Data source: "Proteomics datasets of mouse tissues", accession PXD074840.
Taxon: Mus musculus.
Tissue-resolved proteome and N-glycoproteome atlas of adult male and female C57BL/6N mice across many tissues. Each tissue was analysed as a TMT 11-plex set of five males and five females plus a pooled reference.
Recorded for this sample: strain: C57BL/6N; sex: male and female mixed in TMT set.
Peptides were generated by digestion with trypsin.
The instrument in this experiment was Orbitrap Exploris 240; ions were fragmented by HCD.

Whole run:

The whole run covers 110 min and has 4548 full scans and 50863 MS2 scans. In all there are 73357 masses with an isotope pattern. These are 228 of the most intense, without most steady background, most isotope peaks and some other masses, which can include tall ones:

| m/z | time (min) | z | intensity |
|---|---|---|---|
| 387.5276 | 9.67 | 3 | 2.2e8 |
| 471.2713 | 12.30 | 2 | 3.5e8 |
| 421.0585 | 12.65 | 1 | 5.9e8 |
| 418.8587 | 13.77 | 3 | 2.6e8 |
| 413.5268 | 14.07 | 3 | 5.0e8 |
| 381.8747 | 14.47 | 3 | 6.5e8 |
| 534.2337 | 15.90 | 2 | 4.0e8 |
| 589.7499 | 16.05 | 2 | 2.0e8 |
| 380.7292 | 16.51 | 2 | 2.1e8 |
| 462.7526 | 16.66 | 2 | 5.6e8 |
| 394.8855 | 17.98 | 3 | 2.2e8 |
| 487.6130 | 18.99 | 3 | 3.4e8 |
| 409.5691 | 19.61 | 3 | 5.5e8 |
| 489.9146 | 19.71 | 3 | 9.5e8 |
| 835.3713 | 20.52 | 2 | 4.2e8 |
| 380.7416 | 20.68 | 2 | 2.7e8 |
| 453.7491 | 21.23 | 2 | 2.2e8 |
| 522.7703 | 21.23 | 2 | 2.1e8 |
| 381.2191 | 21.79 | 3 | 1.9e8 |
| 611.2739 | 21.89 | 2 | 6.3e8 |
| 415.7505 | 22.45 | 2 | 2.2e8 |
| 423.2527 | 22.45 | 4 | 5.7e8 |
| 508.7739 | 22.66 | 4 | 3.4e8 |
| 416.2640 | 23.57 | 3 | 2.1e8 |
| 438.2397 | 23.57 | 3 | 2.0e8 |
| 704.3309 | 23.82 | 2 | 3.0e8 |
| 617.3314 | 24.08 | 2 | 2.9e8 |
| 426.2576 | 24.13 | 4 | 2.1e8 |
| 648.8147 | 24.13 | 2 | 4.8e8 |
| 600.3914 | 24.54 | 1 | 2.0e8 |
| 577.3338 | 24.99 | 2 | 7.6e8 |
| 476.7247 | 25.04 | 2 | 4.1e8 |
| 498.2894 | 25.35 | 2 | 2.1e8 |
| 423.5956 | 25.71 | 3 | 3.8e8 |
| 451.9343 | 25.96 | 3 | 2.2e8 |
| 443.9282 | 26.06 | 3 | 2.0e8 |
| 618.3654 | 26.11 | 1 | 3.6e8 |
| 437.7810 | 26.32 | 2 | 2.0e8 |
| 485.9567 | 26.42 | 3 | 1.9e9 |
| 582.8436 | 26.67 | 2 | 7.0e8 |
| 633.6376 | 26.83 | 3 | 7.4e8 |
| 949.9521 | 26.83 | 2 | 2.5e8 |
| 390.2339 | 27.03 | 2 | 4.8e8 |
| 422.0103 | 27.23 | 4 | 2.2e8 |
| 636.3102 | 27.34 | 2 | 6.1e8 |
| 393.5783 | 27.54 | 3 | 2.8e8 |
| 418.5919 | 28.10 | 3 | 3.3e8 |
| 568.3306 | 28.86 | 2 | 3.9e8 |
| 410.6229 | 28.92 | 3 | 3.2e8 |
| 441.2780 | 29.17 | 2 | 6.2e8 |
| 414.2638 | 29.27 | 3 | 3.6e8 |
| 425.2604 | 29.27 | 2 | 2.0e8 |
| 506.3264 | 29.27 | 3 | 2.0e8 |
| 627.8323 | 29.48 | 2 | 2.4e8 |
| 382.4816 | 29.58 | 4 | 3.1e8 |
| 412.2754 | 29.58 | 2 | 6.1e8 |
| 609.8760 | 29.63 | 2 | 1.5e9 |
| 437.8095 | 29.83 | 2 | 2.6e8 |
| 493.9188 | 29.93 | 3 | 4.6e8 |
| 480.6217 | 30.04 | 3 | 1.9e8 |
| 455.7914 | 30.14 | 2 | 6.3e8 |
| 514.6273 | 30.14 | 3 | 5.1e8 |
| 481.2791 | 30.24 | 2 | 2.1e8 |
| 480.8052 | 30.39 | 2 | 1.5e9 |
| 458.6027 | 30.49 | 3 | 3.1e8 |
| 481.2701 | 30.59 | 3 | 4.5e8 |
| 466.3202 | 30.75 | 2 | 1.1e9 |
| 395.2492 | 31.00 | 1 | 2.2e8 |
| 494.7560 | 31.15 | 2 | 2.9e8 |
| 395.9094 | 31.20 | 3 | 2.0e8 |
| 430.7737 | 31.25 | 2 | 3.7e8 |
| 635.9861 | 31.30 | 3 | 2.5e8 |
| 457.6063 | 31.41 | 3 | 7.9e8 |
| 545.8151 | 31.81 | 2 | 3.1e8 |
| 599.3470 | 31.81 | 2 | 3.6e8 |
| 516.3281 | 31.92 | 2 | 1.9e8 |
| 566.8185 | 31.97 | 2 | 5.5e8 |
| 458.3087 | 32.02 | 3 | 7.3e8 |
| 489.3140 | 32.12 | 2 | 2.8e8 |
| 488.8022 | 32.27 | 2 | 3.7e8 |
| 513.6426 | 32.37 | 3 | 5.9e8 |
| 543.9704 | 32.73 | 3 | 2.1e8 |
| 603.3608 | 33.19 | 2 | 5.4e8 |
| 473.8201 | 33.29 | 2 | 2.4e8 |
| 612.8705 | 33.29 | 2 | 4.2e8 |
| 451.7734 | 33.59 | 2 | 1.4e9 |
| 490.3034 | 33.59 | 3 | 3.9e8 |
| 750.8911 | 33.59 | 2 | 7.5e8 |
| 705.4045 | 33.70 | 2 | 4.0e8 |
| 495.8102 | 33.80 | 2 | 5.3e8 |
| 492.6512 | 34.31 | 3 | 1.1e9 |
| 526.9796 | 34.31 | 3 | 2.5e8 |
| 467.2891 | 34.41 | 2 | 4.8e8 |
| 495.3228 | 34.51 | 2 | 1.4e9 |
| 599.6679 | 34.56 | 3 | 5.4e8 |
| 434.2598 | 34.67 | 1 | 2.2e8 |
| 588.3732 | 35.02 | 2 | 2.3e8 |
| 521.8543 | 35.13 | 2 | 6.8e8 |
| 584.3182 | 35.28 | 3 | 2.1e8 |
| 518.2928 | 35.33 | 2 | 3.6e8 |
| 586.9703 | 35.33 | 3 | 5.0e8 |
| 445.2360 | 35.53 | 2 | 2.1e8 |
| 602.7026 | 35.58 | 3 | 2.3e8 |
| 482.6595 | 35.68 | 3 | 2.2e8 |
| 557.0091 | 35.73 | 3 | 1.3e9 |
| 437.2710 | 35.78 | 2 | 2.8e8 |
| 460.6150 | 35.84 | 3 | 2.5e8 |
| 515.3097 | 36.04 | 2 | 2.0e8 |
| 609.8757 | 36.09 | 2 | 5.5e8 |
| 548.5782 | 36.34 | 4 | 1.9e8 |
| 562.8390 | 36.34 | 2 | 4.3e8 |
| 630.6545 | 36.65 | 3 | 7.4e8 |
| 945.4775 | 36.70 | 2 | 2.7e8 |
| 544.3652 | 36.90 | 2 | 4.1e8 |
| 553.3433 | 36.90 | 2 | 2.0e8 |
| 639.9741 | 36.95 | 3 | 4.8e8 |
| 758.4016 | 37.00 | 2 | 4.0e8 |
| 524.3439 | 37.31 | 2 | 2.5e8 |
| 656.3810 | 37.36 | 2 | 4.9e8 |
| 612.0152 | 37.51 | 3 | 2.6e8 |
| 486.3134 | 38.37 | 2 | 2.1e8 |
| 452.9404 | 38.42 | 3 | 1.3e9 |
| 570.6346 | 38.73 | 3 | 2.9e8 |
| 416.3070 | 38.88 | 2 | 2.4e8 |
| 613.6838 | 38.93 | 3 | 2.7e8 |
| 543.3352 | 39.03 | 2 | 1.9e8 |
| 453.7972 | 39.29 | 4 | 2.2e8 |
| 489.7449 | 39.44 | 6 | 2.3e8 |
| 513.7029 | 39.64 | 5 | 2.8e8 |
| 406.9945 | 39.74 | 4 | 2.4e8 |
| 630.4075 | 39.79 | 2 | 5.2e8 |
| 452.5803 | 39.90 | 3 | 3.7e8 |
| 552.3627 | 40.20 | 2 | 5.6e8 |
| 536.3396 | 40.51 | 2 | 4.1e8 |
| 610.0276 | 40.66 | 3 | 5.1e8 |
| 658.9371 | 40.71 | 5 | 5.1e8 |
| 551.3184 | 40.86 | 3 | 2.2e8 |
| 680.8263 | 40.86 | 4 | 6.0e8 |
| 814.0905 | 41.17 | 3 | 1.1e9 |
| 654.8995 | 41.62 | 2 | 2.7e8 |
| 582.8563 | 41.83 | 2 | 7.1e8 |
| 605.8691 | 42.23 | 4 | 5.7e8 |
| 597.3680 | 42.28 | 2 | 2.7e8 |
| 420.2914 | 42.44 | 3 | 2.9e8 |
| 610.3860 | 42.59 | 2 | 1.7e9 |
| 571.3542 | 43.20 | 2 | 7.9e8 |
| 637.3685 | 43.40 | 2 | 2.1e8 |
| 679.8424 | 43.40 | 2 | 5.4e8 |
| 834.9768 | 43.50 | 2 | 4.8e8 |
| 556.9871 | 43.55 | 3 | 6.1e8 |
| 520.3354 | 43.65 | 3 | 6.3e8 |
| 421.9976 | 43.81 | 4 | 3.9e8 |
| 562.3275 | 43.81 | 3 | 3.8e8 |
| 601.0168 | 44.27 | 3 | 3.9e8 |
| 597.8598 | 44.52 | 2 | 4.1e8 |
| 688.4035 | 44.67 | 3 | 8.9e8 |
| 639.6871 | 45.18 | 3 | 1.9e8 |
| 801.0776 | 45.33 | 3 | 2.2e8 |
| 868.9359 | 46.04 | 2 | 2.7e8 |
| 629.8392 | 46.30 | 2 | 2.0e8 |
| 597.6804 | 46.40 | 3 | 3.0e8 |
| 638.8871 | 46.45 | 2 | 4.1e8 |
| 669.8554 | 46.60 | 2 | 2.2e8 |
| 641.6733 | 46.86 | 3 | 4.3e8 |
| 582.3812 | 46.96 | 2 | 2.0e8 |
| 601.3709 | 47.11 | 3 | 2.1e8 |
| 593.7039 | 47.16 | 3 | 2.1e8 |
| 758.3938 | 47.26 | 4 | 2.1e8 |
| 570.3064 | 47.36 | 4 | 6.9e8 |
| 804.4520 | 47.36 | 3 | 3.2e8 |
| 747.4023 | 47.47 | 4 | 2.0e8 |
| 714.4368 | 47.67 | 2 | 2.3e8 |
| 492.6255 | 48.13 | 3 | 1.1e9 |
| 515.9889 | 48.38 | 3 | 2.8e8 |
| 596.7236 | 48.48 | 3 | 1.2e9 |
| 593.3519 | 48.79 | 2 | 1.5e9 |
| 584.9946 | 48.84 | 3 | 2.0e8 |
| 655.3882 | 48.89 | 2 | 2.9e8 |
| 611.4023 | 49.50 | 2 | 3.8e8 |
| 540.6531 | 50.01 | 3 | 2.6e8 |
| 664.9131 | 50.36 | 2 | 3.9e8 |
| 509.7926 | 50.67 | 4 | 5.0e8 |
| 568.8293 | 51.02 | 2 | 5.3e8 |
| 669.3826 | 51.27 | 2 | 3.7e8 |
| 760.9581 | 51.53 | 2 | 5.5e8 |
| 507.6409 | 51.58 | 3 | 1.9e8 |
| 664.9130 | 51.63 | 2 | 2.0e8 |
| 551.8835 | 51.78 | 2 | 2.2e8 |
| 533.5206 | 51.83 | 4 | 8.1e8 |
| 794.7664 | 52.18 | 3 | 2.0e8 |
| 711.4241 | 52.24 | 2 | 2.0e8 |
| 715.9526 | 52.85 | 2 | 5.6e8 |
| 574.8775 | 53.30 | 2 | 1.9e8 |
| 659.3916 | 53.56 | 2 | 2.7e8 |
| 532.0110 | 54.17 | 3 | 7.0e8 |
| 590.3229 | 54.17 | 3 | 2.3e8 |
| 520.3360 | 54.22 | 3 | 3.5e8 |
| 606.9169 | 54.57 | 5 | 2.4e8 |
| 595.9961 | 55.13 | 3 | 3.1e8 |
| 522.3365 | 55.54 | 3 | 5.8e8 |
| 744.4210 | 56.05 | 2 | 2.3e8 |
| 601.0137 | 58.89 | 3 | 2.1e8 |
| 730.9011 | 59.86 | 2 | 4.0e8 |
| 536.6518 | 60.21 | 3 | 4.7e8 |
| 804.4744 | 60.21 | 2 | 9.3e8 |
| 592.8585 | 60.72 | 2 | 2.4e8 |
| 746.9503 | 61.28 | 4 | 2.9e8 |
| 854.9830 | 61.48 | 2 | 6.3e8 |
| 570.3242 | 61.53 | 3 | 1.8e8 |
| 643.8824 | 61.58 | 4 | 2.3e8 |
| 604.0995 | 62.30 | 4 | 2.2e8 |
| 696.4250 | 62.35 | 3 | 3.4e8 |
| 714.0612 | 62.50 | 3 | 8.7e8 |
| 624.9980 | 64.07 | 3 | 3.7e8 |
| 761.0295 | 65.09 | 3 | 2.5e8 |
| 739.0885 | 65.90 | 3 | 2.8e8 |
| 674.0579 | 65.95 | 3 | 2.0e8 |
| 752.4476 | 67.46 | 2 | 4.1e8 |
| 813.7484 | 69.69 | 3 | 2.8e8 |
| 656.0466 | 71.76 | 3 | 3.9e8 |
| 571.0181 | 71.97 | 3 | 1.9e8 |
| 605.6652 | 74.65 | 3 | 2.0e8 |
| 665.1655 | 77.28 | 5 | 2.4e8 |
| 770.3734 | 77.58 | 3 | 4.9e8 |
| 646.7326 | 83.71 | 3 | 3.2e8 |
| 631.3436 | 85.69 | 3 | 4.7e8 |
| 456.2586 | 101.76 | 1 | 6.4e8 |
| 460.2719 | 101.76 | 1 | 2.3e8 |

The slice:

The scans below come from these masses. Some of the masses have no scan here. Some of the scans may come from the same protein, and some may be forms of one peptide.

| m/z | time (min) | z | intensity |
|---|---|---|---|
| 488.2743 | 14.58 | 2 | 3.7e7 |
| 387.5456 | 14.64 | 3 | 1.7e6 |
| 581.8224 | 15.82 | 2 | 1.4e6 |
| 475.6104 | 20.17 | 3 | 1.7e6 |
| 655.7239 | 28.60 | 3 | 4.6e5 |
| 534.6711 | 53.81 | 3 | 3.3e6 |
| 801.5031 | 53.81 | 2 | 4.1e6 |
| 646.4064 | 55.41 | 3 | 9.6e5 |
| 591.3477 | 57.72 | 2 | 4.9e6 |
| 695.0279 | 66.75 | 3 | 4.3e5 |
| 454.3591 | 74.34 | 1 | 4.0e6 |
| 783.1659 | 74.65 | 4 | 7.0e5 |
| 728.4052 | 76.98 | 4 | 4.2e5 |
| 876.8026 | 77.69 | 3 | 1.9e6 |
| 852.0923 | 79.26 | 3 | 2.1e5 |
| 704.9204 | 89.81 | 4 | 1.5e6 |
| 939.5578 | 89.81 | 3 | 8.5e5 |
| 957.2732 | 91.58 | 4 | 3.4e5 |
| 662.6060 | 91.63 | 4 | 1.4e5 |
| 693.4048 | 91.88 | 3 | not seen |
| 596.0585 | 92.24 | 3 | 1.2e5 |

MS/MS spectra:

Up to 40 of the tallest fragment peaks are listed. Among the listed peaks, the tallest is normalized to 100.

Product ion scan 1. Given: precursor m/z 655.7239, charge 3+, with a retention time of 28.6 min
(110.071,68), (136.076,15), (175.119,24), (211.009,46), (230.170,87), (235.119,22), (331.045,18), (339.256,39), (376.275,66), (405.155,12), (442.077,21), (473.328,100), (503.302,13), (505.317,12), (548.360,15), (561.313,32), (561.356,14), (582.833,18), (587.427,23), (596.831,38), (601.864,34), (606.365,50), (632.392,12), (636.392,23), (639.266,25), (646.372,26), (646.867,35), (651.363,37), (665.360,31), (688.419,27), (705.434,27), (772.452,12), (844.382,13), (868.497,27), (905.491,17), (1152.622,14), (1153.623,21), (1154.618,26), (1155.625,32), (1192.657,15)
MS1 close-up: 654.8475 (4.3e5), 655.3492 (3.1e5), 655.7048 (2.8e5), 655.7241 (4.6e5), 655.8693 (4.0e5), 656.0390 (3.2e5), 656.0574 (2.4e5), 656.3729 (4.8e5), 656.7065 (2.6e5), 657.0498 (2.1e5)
Possible sequences:
  [+229.1629]-K[+229.1629]TSETLSQAGQK[+229.1629] (confidence 0.90)
Source protein: Tumor protein D52 (Tpd52, Q62393)
Fragment annotation:
intact tag	230.170
y1	376.275
b1	587.427
y3	561.356
b5^2	503.302
y4	632.392

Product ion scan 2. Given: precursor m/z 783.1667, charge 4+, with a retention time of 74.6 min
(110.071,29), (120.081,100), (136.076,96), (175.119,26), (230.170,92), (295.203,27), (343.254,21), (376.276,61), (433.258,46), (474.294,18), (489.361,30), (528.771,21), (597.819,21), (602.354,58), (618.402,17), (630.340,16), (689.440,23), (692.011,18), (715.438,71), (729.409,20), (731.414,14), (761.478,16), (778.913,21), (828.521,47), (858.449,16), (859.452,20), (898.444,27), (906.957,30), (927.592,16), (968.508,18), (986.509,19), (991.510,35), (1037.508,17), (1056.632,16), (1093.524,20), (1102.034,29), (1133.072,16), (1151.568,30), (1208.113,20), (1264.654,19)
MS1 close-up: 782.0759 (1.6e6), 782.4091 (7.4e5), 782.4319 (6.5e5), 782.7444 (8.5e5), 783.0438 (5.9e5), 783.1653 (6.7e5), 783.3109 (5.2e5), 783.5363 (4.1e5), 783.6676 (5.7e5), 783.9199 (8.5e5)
Possible sequences:
  [+229.1629]-LMQLIVENFPSYRDEAEFEGK[+229.1629]R (confidence 0.99)
Source protein: Queuosine 5'-phosphate N-glycosylase/hydrolase (QNG1, G3X8U3)
Fragment annotation:
immonium F	120.081
immonium Y	136.076
intact tag	230.170
b4	715.438
b3	602.354
b5	828.521
y5^2	433.258
y17^2	1151.568
y13^2	906.957
y16^2	1102.034
y13-NH3^2	898.444
y3^2	295.203
y1	175.119
y8^2	597.819
precursor-NH3^4	778.913
b1	343.254
y16-NH3^2	1093.524
y18^2	1208.113
y19^2	1264.654
y15^3	692.011
b14^2	968.508
b2	474.294
y15^2	1037.508
b7	1056.632
b6	927.592
b17^2	1133.072
Probably co-isolated: [+229.1629]-NATNVEQSFMTMAAEIK[+229.1629]/3 at m/z 781.74, with y1 376.276, y2 489.361, y3 618.402, b4 630.340, y4 689.440, b5 729.409, b6 858.449, b7 986.509

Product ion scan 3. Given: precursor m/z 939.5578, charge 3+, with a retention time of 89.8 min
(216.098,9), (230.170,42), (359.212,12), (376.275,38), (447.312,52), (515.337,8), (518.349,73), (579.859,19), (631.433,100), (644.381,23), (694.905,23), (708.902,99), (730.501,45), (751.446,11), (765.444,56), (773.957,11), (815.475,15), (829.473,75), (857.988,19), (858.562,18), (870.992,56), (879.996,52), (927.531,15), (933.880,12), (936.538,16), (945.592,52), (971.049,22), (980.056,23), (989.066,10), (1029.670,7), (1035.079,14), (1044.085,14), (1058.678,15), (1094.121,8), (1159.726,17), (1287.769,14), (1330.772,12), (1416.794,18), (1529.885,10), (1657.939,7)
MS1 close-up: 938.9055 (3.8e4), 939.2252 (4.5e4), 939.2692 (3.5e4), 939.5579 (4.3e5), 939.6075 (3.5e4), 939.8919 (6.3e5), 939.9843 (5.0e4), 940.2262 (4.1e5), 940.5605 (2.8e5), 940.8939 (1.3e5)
Possible sequences:
  [+229.1629]-ELTK[+229.1629]VEEEIQTLSQVLAAK[+229.1629] (confidence 0.99)
Source protein: Tumor protein D52 (Tpd52, Q62393)
Fragment annotation:
y4	631.433
b8^2	708.902
b10^2	829.473
y3	518.349
b9^2	765.444
b11-H2O^2	870.992
b11^2	879.996
y7	945.592
y2	447.312
y5	730.501
intact tag	230.170
y1	376.275
b7^2	644.381
b13^2	980.056
b13-H2O^2	971.049
b6^2	579.859
b8	1416.794
y6	858.562
y9	1159.726
b12^2	936.538
b12-H2O^2	927.531
y8	1058.678
b14-H2O^2	1035.079
b14^2	1044.085
precursor-NH3^3	933.880
b1	359.212
b9	1529.885
int SQ	216.098
b5^2	515.337
b5	1029.670
b10	1657.939

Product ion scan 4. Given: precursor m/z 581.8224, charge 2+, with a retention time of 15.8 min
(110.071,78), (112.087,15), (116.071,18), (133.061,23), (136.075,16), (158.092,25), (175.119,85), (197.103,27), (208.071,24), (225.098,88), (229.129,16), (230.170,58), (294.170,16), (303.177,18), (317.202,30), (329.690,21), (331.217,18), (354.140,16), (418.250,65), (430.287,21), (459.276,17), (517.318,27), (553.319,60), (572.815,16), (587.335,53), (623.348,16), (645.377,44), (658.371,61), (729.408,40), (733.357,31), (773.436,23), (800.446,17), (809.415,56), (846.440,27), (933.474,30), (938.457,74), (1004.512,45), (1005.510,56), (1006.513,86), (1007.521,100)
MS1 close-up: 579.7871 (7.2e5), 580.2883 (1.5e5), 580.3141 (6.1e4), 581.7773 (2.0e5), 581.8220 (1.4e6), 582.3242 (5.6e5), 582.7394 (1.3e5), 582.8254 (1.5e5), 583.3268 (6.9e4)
Possible sequences:
  [+229.1629]-SISQQSGAR (confidence 0.99)
Source protein: Far upstream element-binding protein 1 (Fubp1, Q91WJ8)
Fragment annotation:
y1	175.119
intact tag	230.170
b4	645.377
y7	733.357
b1	317.202
b3	517.318
y8	846.440
y1-NH3	158.092
b5	773.436
b2	430.287
y3	303.177
precursor-H2O^2	572.815
y2-NH3	229.129
immonium R-NH3	112.087

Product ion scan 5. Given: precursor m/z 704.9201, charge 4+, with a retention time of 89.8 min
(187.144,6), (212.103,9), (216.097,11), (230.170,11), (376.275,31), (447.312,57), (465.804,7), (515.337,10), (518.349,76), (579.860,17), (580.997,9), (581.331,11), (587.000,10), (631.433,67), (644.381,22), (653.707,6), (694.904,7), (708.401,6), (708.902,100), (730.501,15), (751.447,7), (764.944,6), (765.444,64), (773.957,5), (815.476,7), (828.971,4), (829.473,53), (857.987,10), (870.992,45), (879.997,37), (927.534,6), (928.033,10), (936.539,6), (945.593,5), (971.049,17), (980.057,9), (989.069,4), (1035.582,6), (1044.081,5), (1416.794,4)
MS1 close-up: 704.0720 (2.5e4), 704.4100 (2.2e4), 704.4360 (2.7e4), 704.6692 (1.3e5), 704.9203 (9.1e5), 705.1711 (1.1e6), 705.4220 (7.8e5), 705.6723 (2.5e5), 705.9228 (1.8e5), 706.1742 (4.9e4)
The same neutral mass as scan 3, at another charge and at about the same time. Shared peaks include that scan's b13^2, b14^2, y1, y2, y3, y4, y5 and y7.
Possible sequences:
  [+229.1629]-ELTK[+229.1629]VEEEIQTLSQVLAAK[+229.1629] (confidence 0.99)
Source protein: Tumor protein D52 (Tpd52, Q62393)
Fragment annotation:
b8^2	708.902
y3	518.349
y4	631.433
b9^2	765.444
y2	447.312
b10^2	829.473
b11-H2O^2	870.992
b11^2	879.997
y1	376.275
b7^2	644.381
b6^2	579.860
b13-H2O^2	971.049
y5	730.501
int SQ	216.097
intact tag	230.170
b5^2	515.337
b12-NH3^2	928.033
b13^2	980.057
b4^2	465.804
b12-H2O^2	927.534
b12^2	936.539
y7	945.593
b14^2	1044.081
b8	1416.794

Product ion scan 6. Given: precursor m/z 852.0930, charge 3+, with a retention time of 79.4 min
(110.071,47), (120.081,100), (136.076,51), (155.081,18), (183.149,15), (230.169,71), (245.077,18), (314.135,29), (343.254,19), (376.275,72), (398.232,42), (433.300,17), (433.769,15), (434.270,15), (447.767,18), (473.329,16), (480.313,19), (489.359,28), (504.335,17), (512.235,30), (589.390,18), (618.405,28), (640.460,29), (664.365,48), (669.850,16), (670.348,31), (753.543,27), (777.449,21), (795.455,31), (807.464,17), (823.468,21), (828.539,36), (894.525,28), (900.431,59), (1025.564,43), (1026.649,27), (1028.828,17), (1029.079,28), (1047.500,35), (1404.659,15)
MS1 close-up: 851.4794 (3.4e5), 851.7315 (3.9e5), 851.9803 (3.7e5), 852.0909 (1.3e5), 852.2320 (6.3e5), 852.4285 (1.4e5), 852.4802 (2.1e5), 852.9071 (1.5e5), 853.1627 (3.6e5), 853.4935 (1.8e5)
Possible sequences:
  [+229.1629]-YYGGTEFIDELEMLC[+57.0215]QK[+229.1629] (confidence 0.99)
Source protein: Serine hydroxymethyltransferase, cytosolic (Shmt1, P50431)
Fragment annotation:
immonium F	120.081
y1	376.275
intact tag	230.169
b6	900.431
immonium Y	136.076
y3	664.365
b7	1047.500
b4	670.348
y4	777.449
y2	504.335
b10	1404.659

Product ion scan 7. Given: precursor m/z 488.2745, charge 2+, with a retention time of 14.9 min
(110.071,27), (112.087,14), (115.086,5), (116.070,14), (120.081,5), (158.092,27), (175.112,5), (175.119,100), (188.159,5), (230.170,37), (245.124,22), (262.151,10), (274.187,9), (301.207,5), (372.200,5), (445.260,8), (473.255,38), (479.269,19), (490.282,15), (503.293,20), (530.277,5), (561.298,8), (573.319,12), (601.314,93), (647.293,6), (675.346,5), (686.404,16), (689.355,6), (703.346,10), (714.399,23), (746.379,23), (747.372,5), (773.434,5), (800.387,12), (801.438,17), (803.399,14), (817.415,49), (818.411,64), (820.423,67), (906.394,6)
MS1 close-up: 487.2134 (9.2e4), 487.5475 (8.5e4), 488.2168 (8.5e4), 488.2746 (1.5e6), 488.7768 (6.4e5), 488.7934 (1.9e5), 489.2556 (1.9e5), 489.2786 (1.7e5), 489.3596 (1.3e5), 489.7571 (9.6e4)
Possible sequences:
  [+229.1629]-GGEQISR (confidence 0.70)
Source protein: Far upstream element-binding protein 1 (Fubp1, Q91WJ8), if the peptide is right
Fragment annotation:
y1	175.119
b4	601.314
b3	473.255
intact tag	230.170
y1-NH3	158.092
b5	714.399
y2-NH3	245.124
y4	503.293
precursor-H2O^2	479.269
a5	686.404
immonium R-NH3	112.087
a4	573.319
y2	262.151
a3	445.260
y6	689.355

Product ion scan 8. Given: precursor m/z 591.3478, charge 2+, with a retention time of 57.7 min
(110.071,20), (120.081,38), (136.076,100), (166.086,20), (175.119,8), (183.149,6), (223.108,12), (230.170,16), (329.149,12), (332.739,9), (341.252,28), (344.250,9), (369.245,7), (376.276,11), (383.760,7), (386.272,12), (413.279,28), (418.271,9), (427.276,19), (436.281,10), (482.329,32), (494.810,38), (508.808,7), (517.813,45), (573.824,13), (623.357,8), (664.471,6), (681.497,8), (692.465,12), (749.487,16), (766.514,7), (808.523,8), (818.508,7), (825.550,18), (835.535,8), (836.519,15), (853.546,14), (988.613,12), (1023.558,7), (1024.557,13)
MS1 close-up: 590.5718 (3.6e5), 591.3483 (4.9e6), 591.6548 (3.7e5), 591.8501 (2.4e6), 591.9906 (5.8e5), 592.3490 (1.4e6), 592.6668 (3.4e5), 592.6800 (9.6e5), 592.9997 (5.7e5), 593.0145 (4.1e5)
Possible sequences:
  [+229.1629]-RLPIGSYF (confidence 0.99)
Source protein: Mimecan (Ogn, Q62000)
Fragment annotation:
immonium Y	136.076
immonium F	120.081
b2-NH3	482.329
y1	166.086
b6^2	427.276
a6	825.550
b5-NH3	749.487
intact tag	230.170
b6-NH3	836.519
b6	853.546
b1	386.272
y2	329.149
b4-NH3	692.465
b6-H2O^2	418.271
b6-H2O	835.535
b5^2	383.760
b7^2	508.808
b5	766.514

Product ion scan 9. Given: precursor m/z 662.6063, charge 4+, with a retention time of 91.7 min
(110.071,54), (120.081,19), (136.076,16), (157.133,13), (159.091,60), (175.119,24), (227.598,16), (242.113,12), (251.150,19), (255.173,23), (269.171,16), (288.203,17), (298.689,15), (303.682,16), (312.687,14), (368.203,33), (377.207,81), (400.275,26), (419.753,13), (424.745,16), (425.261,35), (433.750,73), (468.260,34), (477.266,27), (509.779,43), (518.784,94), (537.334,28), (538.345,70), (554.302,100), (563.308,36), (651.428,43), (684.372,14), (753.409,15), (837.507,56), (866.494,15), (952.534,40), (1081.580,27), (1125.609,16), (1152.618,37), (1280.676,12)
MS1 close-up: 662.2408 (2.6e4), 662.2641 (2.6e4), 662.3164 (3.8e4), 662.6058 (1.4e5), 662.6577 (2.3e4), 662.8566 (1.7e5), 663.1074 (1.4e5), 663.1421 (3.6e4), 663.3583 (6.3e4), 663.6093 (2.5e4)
Possible sequences:
  [+229.1629]-LGHSELSTALEQAEDWLLHLR (confidence 0.99)
Source protein: Dysferlin (Dysf, Q9ESD7)
Fragment annotation:
b9-H2O^2	554.302
b8-H2O^2	518.784
b5^2	377.207
b6^2	433.750
y4	538.345
immonium W	159.091
y6	837.507
immonium H	110.071
y5	651.428
y7	952.534
y9	1152.618
b9^2	563.308
y3	425.261
b7-H2O^2	468.260
b5-H2O^2	368.203
b3	537.334
y8	1081.580
b7^2	477.266
b2	400.275
y1	175.119
int LH	251.150
y2	288.203
b3^2	269.171
b4-H2O^2	303.682
b9	1125.609
b6-H2O^2	424.745
b6	866.494
b5	753.409
b4^2	312.687
b11^2	684.372
y10	1280.676

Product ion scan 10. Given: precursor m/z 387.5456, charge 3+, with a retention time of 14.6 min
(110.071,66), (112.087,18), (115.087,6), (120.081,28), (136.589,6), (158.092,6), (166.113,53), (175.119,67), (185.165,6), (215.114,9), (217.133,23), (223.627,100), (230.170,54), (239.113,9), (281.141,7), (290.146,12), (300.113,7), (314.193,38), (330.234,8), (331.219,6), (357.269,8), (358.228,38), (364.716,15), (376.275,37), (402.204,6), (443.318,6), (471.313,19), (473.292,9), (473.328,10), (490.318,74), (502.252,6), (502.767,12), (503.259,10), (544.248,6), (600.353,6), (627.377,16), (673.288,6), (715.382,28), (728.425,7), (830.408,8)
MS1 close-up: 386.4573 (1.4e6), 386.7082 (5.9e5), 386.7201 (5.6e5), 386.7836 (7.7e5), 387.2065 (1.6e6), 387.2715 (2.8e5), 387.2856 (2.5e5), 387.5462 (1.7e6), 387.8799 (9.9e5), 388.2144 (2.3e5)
Possible sequences:
  [+229.1629]-QLEDDRR (confidence 0.99)
Source protein: Paralemmin-1 (Palm, Q9Z0P4)
Fragment annotation:
y3^2	223.627
y1	175.119
intact tag	230.170
y2^2	166.113
b1	358.228
y2-NH3	314.193
b4	715.382
b2	471.313
immonium R-NH3	112.087
y3-NH3^2	215.114
a1	330.234
b5	830.408
y4^2	281.141
y6^2	402.204
y1-NH3	158.092
y2	331.219
b3	600.353
a2	443.318
y5-NH3	673.288
y4-NH3	544.248

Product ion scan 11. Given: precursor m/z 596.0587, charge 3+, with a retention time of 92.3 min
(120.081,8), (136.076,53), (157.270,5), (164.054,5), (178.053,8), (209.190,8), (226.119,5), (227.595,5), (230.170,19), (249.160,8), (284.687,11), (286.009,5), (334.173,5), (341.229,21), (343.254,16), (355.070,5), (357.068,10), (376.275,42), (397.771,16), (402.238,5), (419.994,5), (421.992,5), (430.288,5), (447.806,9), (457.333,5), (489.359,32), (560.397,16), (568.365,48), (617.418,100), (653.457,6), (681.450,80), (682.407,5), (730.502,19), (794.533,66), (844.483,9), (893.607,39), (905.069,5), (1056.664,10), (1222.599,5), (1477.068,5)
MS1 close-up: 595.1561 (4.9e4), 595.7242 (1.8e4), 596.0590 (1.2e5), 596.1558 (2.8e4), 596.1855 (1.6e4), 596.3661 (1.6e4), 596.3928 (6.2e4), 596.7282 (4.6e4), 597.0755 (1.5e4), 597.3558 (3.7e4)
Possible sequences:
  [+229.1629]-LPQILVYLGALK[+229.1629] (confidence 0.99)
Source protein: Queuosine 5'-phosphate N-glycosylase/hydrolase (QNG1, G3X8U3)
Fragment annotation:
y4	617.418
b4	681.450
b5	794.533
immonium Y	136.076
b3	568.365
y1	376.275
b6	893.607
y2	489.359
y5	730.502
intact tag	230.170
y3	560.397
b1	343.254
b7	1056.664
a4	653.457
int PQ	226.119
int YLG	334.173

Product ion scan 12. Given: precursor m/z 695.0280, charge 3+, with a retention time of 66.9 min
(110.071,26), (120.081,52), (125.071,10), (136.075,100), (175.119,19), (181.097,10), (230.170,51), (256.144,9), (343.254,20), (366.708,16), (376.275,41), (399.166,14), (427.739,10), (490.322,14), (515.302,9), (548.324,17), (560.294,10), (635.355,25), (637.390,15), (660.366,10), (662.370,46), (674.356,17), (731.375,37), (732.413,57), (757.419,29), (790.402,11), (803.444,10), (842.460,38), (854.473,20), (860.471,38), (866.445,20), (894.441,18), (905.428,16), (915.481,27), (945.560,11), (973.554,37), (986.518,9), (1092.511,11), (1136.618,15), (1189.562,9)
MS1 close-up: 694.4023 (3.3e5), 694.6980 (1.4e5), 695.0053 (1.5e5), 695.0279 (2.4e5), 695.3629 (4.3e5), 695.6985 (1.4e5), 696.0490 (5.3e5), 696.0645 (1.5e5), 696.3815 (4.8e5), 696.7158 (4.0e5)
Possible sequences:
  [+229.1629]-IFFYDAENPPGSEVLR (confidence 0.99)
Source protein: Serum paraoxonase/arylesterase 1 (Pon1, P52430)
Fragment annotation:
immonium Y	136.075
immonium F	120.081
intact tag	230.170
y7	757.419
b5	915.481
y8	854.473
b1	343.254
y1	175.119
b3	637.390
b2	490.322
y6	660.366
y8^2	427.739
b6	986.518

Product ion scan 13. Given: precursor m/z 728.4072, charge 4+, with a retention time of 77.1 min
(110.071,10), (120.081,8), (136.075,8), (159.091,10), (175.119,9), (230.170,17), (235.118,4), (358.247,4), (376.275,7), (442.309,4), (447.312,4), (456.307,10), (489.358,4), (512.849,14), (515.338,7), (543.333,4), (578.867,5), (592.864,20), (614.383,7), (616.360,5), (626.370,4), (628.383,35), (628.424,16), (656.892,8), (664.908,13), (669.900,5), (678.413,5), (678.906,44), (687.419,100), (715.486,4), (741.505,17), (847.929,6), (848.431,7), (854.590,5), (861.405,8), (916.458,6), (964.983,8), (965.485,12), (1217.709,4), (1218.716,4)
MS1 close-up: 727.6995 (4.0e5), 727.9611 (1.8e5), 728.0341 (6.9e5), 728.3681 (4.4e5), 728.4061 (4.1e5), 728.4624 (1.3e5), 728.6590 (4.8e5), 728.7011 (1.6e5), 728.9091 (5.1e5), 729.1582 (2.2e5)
Possible sequences:
  [+229.1629]-ATLLLIQPHC[+57.0215]TSDLDRVEALIFR (confidence 0.90)
Source protein: Angiotensinogen (Agt, P11859)
Fragment annotation:
b5	741.505
intact tag	230.170
b4	628.424
y16^2 isotope	965.485
immonium H	110.071
y1	175.119
y16^2	964.983
immonium F	120.081
y14^2 isotope	848.431
b3	515.338
y14^2	847.929
y15^2	916.458
b6	854.590
y10^2	616.360

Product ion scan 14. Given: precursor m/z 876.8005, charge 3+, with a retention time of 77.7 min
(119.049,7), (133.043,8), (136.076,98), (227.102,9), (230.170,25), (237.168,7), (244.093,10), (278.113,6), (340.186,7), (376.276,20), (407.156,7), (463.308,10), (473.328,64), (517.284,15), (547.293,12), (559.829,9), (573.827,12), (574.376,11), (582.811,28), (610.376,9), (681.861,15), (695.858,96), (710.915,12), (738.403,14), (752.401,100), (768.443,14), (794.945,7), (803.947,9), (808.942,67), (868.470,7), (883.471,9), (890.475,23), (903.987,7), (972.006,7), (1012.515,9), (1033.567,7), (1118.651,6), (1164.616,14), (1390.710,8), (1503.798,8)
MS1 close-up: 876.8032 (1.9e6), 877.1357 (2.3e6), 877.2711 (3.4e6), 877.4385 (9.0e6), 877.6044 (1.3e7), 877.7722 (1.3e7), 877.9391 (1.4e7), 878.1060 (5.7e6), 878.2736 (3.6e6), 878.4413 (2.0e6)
Possible sequences:
  [+229.1629]-RLDFTGNLIEDIEDGTFSK[+229.1629] (confidence 0.99)
Source protein: Mimecan (Ogn, Q62000)
Fragment annotation:
b11^2	752.401
b12^2	808.942
intact tag	230.170
y1	376.276
b7^2	517.284
y5	768.443
b8^2	573.827
y2	463.308
y3	610.376
y6	883.471
y7	1012.515
b11	1503.798
b7	1033.567

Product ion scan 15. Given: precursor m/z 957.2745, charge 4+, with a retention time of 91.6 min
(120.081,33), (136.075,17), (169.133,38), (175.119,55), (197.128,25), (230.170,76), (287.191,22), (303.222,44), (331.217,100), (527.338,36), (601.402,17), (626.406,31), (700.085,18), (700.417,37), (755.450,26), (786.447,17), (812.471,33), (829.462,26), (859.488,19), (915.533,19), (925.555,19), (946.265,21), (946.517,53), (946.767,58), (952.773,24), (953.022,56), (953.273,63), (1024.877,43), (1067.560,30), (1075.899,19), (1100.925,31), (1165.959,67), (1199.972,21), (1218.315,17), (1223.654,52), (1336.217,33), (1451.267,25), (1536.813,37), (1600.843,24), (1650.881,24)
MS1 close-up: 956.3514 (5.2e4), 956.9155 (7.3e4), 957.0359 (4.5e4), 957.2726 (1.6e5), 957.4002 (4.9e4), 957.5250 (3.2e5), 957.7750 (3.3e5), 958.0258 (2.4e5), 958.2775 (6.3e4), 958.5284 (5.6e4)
Possible sequences:
  [+229.1629]-TPVVEGLTEGEEEELRAELAK[+229.1629]VEEEIVTLR (confidence 0.90)
Source protein: Tumor protein D54 (Tpd52l2, Q9CYZ2)
Fragment annotation:
b1	331.217
intact tag	230.170
y29^3	1165.959
precursor-NH3^4 isotope	953.273
precursor-NH3^4	953.022
y1	175.119
a1	303.222
int PV-CO	169.133
y16^3 isotope	700.417
b3	527.338
y21^2	1336.217
b6	812.471
b4	626.406
y26^3	1067.560
b5	755.450
int PV	197.128
y23^2	1451.267
precursor-H2O^4	952.773
y26^2	1600.843
b7	925.555
b25^3	1075.899
y7	859.488
y16^3	700.085
y5	601.402

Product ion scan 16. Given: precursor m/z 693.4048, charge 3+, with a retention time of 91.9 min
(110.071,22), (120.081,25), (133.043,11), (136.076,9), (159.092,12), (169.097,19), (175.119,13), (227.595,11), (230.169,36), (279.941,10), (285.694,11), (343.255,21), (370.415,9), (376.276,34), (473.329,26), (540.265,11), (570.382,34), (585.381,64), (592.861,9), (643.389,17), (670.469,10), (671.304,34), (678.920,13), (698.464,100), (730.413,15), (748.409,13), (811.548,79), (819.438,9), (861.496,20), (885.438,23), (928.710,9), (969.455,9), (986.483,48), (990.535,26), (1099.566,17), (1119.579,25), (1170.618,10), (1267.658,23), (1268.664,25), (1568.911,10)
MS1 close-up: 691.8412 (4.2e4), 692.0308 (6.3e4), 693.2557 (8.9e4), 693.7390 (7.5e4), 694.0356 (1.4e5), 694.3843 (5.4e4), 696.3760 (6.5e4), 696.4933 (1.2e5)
Possible sequences:
  [+229.1629]-ILELLPALTTLMNHNR (confidence 0.99)
Source protein: Fibrillin-1 (Fbn1, Q61554)
Fragment annotation:
b4	698.464
b5	811.548
b3	585.381
y8	986.483
intact tag	230.169
y5	671.304
y11 isotope	1268.664
y11	1267.658
y7	885.438
immonium H	110.071
b1	343.255
int PA	169.097
y9	1099.566
y1	175.119
y4	540.265
a4	670.469
y8-NH3	969.455

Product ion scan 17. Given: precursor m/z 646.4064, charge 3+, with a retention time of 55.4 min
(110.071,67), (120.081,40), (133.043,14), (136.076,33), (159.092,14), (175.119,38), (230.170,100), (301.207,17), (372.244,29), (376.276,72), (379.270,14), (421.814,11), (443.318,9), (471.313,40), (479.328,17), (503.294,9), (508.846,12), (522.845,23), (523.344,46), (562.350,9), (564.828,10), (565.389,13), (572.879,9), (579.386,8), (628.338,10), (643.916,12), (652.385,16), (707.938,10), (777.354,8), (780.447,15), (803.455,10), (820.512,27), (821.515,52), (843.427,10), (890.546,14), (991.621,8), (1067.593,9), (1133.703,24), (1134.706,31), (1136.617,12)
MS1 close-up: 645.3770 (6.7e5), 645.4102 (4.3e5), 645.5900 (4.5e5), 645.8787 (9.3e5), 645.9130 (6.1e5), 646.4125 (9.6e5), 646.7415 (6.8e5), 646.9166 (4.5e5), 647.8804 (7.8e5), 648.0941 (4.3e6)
Possible sequences:
  [+229.1629]-K[+229.1629]LGISSLQEFK[+229.1629] (confidence 0.99)
Source protein: Tumor protein D52 (Tpd52, Q62393)
Fragment annotation:
intact tag	230.170
y1	376.276
y2	523.344
immonium F	120.081
b6^2	522.845
b5^2	479.328
y3	652.385
y4	780.447
b3^2	379.270
b9^2	707.938
y7	1067.593
b7^2	579.386

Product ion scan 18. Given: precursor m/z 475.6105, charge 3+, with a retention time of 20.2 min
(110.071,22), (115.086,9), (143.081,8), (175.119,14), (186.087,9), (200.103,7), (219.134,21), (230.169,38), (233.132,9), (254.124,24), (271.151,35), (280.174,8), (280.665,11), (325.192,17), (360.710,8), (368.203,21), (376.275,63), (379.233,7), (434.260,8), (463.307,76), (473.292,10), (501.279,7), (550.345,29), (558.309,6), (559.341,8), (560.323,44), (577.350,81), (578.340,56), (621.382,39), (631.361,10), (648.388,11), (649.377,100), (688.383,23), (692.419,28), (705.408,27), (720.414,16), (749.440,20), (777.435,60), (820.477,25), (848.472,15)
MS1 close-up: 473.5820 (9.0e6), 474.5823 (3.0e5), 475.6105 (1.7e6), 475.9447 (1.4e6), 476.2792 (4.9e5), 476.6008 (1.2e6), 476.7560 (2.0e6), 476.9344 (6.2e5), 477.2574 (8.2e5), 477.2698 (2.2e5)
Possible sequences:
  NRPPLAAGANSK[+229.1629] (confidence 0.99)
Source protein: Lamina-associated polypeptide 2, isoforms alpha/zeta (Tmpo, Q61033)
Fragment annotation:
b6	649.377
y3	577.350
y2	463.307
y1	376.275
b8	777.435
b5	578.340
a6	621.382
intact tag	230.169
b2	271.151
a5	550.345
a7	692.419
y5	705.408
a9	820.477
b2-NH3	254.124
y5-NH3	688.383
b3	368.203
a8	749.440
b6^2	325.192
b7	720.414
b9	848.472
y4	648.388
b5-H2O^2	280.665
b6-H2O	631.361
int AA-CO	115.086
int AN	186.087
b4^2	233.132
b7^2	360.710
y3-H2O^2	280.174
int AA	143.081
y3-H2O	559.341
int PPLA	379.233
int AAG	200.103

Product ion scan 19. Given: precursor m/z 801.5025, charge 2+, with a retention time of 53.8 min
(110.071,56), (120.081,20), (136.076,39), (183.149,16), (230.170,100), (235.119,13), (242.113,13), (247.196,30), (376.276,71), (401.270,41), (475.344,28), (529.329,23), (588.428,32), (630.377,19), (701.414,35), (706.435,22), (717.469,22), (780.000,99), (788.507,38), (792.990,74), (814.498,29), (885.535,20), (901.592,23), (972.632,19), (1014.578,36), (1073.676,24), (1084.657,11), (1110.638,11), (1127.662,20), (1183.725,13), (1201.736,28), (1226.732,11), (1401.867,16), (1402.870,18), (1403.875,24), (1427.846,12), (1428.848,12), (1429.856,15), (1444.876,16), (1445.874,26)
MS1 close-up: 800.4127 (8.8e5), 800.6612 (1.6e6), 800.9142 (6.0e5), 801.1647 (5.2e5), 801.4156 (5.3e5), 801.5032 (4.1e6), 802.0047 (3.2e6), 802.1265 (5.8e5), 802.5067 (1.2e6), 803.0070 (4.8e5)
Possible sequences:
  [+229.1629]-ISRLDAELVK[+229.1629] (confidence 0.90)
  [+229.1629]-ISRDLAELVK[+229.1629] (confidence 0.05)
Two adjacent residues could be the other way round.
Source protein: Charged multivesicular body protein 5 (Chmp5, Q9D7S9)
Fragment annotation (best match):
intact tag	230.170
precursor-NH3^2	792.990
y1	376.276
y5	788.507
b7	1014.578
y3	588.428
b5	814.498
y2	475.344
y4	717.469
b6	885.535
b8	1127.662
y9^2	630.377
b8-NH3	1110.638
b9	1226.732

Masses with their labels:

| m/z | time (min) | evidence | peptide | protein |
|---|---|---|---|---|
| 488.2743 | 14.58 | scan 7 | [+229.1629]-GGEQISR (uncertain) | Fubp1, if the peptide is right |
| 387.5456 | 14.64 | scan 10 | [+229.1629]-QLEDDRR | Palm |
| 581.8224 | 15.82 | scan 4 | [+229.1629]-SISQQSGAR | Fubp1 |
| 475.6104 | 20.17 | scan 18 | NRPPLAAGANSK[+229.1629] | Tmpo |
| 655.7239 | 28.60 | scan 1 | [+229.1629]-K[+229.1629]TSETLSQAGQK[+229.1629] | Tpd52 |
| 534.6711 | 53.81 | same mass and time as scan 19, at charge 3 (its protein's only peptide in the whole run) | [+229.1629]-ISRLDAELVK[+229.1629] | Chmp5 (rests on one peptide) |
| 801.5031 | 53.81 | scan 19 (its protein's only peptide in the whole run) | [+229.1629]-ISRLDAELVK[+229.1629] | Chmp5 (rests on one peptide) |
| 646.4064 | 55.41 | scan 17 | [+229.1629]-K[+229.1629]LGISSLQEFK[+229.1629] | Tpd52 |
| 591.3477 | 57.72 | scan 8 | [+229.1629]-RLPIGSYF | Ogn |
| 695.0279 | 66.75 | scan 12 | [+229.1629]-IFFYDAENPPGSEVLR | Pon1 |
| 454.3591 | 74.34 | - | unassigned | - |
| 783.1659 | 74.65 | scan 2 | [+229.1629]-LMQLIVENFPSYRDEAEFEGK[+229.1629]R | QNG1 |
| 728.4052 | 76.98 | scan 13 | [+229.1629]-ATLLLIQPHC[+57.0215]TSDLDRVEALIFR | Agt |
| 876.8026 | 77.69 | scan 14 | [+229.1629]-RLDFTGNLIEDIEDGTFSK[+229.1629] | Ogn |
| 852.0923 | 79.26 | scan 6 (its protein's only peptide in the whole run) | [+229.1629]-YYGGTEFIDELEMLC[+57.0215]QK[+229.1629] | Shmt1 (rests on one peptide) |
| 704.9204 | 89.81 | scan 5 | [+229.1629]-ELTK[+229.1629]VEEEIQTLSQVLAAK[+229.1629] | Tpd52 |
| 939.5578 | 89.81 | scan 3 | [+229.1629]-ELTK[+229.1629]VEEEIQTLSQVLAAK[+229.1629] | Tpd52 |
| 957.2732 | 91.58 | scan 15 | [+229.1629]-TPVVEGLTEGEEEELRAELAK[+229.1629]VEEEIVTLR | Tpd52l2 |
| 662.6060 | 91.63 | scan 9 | [+229.1629]-LGHSELSTALEQAEDWLLHLR | Dysf |
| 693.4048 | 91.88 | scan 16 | [+229.1629]-ILELLPALTTLMNHNR | Fbn1 |
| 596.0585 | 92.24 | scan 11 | [+229.1629]-LPQILVYLGALK[+229.1629] | QNG1 |

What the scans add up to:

- Scans 1, 3, 5 and 17: 3 peptides of Tumor protein D52 (Tpd52, Q62393). These scans cover residues 81-99, 109-119 and 137-148 of its 224 residues.
- Scans 2 and 11: 2 peptides of Queuosine 5'-phosphate N-glycosylase/hydrolase (QNG1, G3X8U3). These scans cover residues 179-200 and 240-251 of its 338 residues.
- Scans 8 and 14: 2 peptides of Mimecan (Ogn, Q62000). These scans cover residues 147-165 and 291-298 of its 298 residues.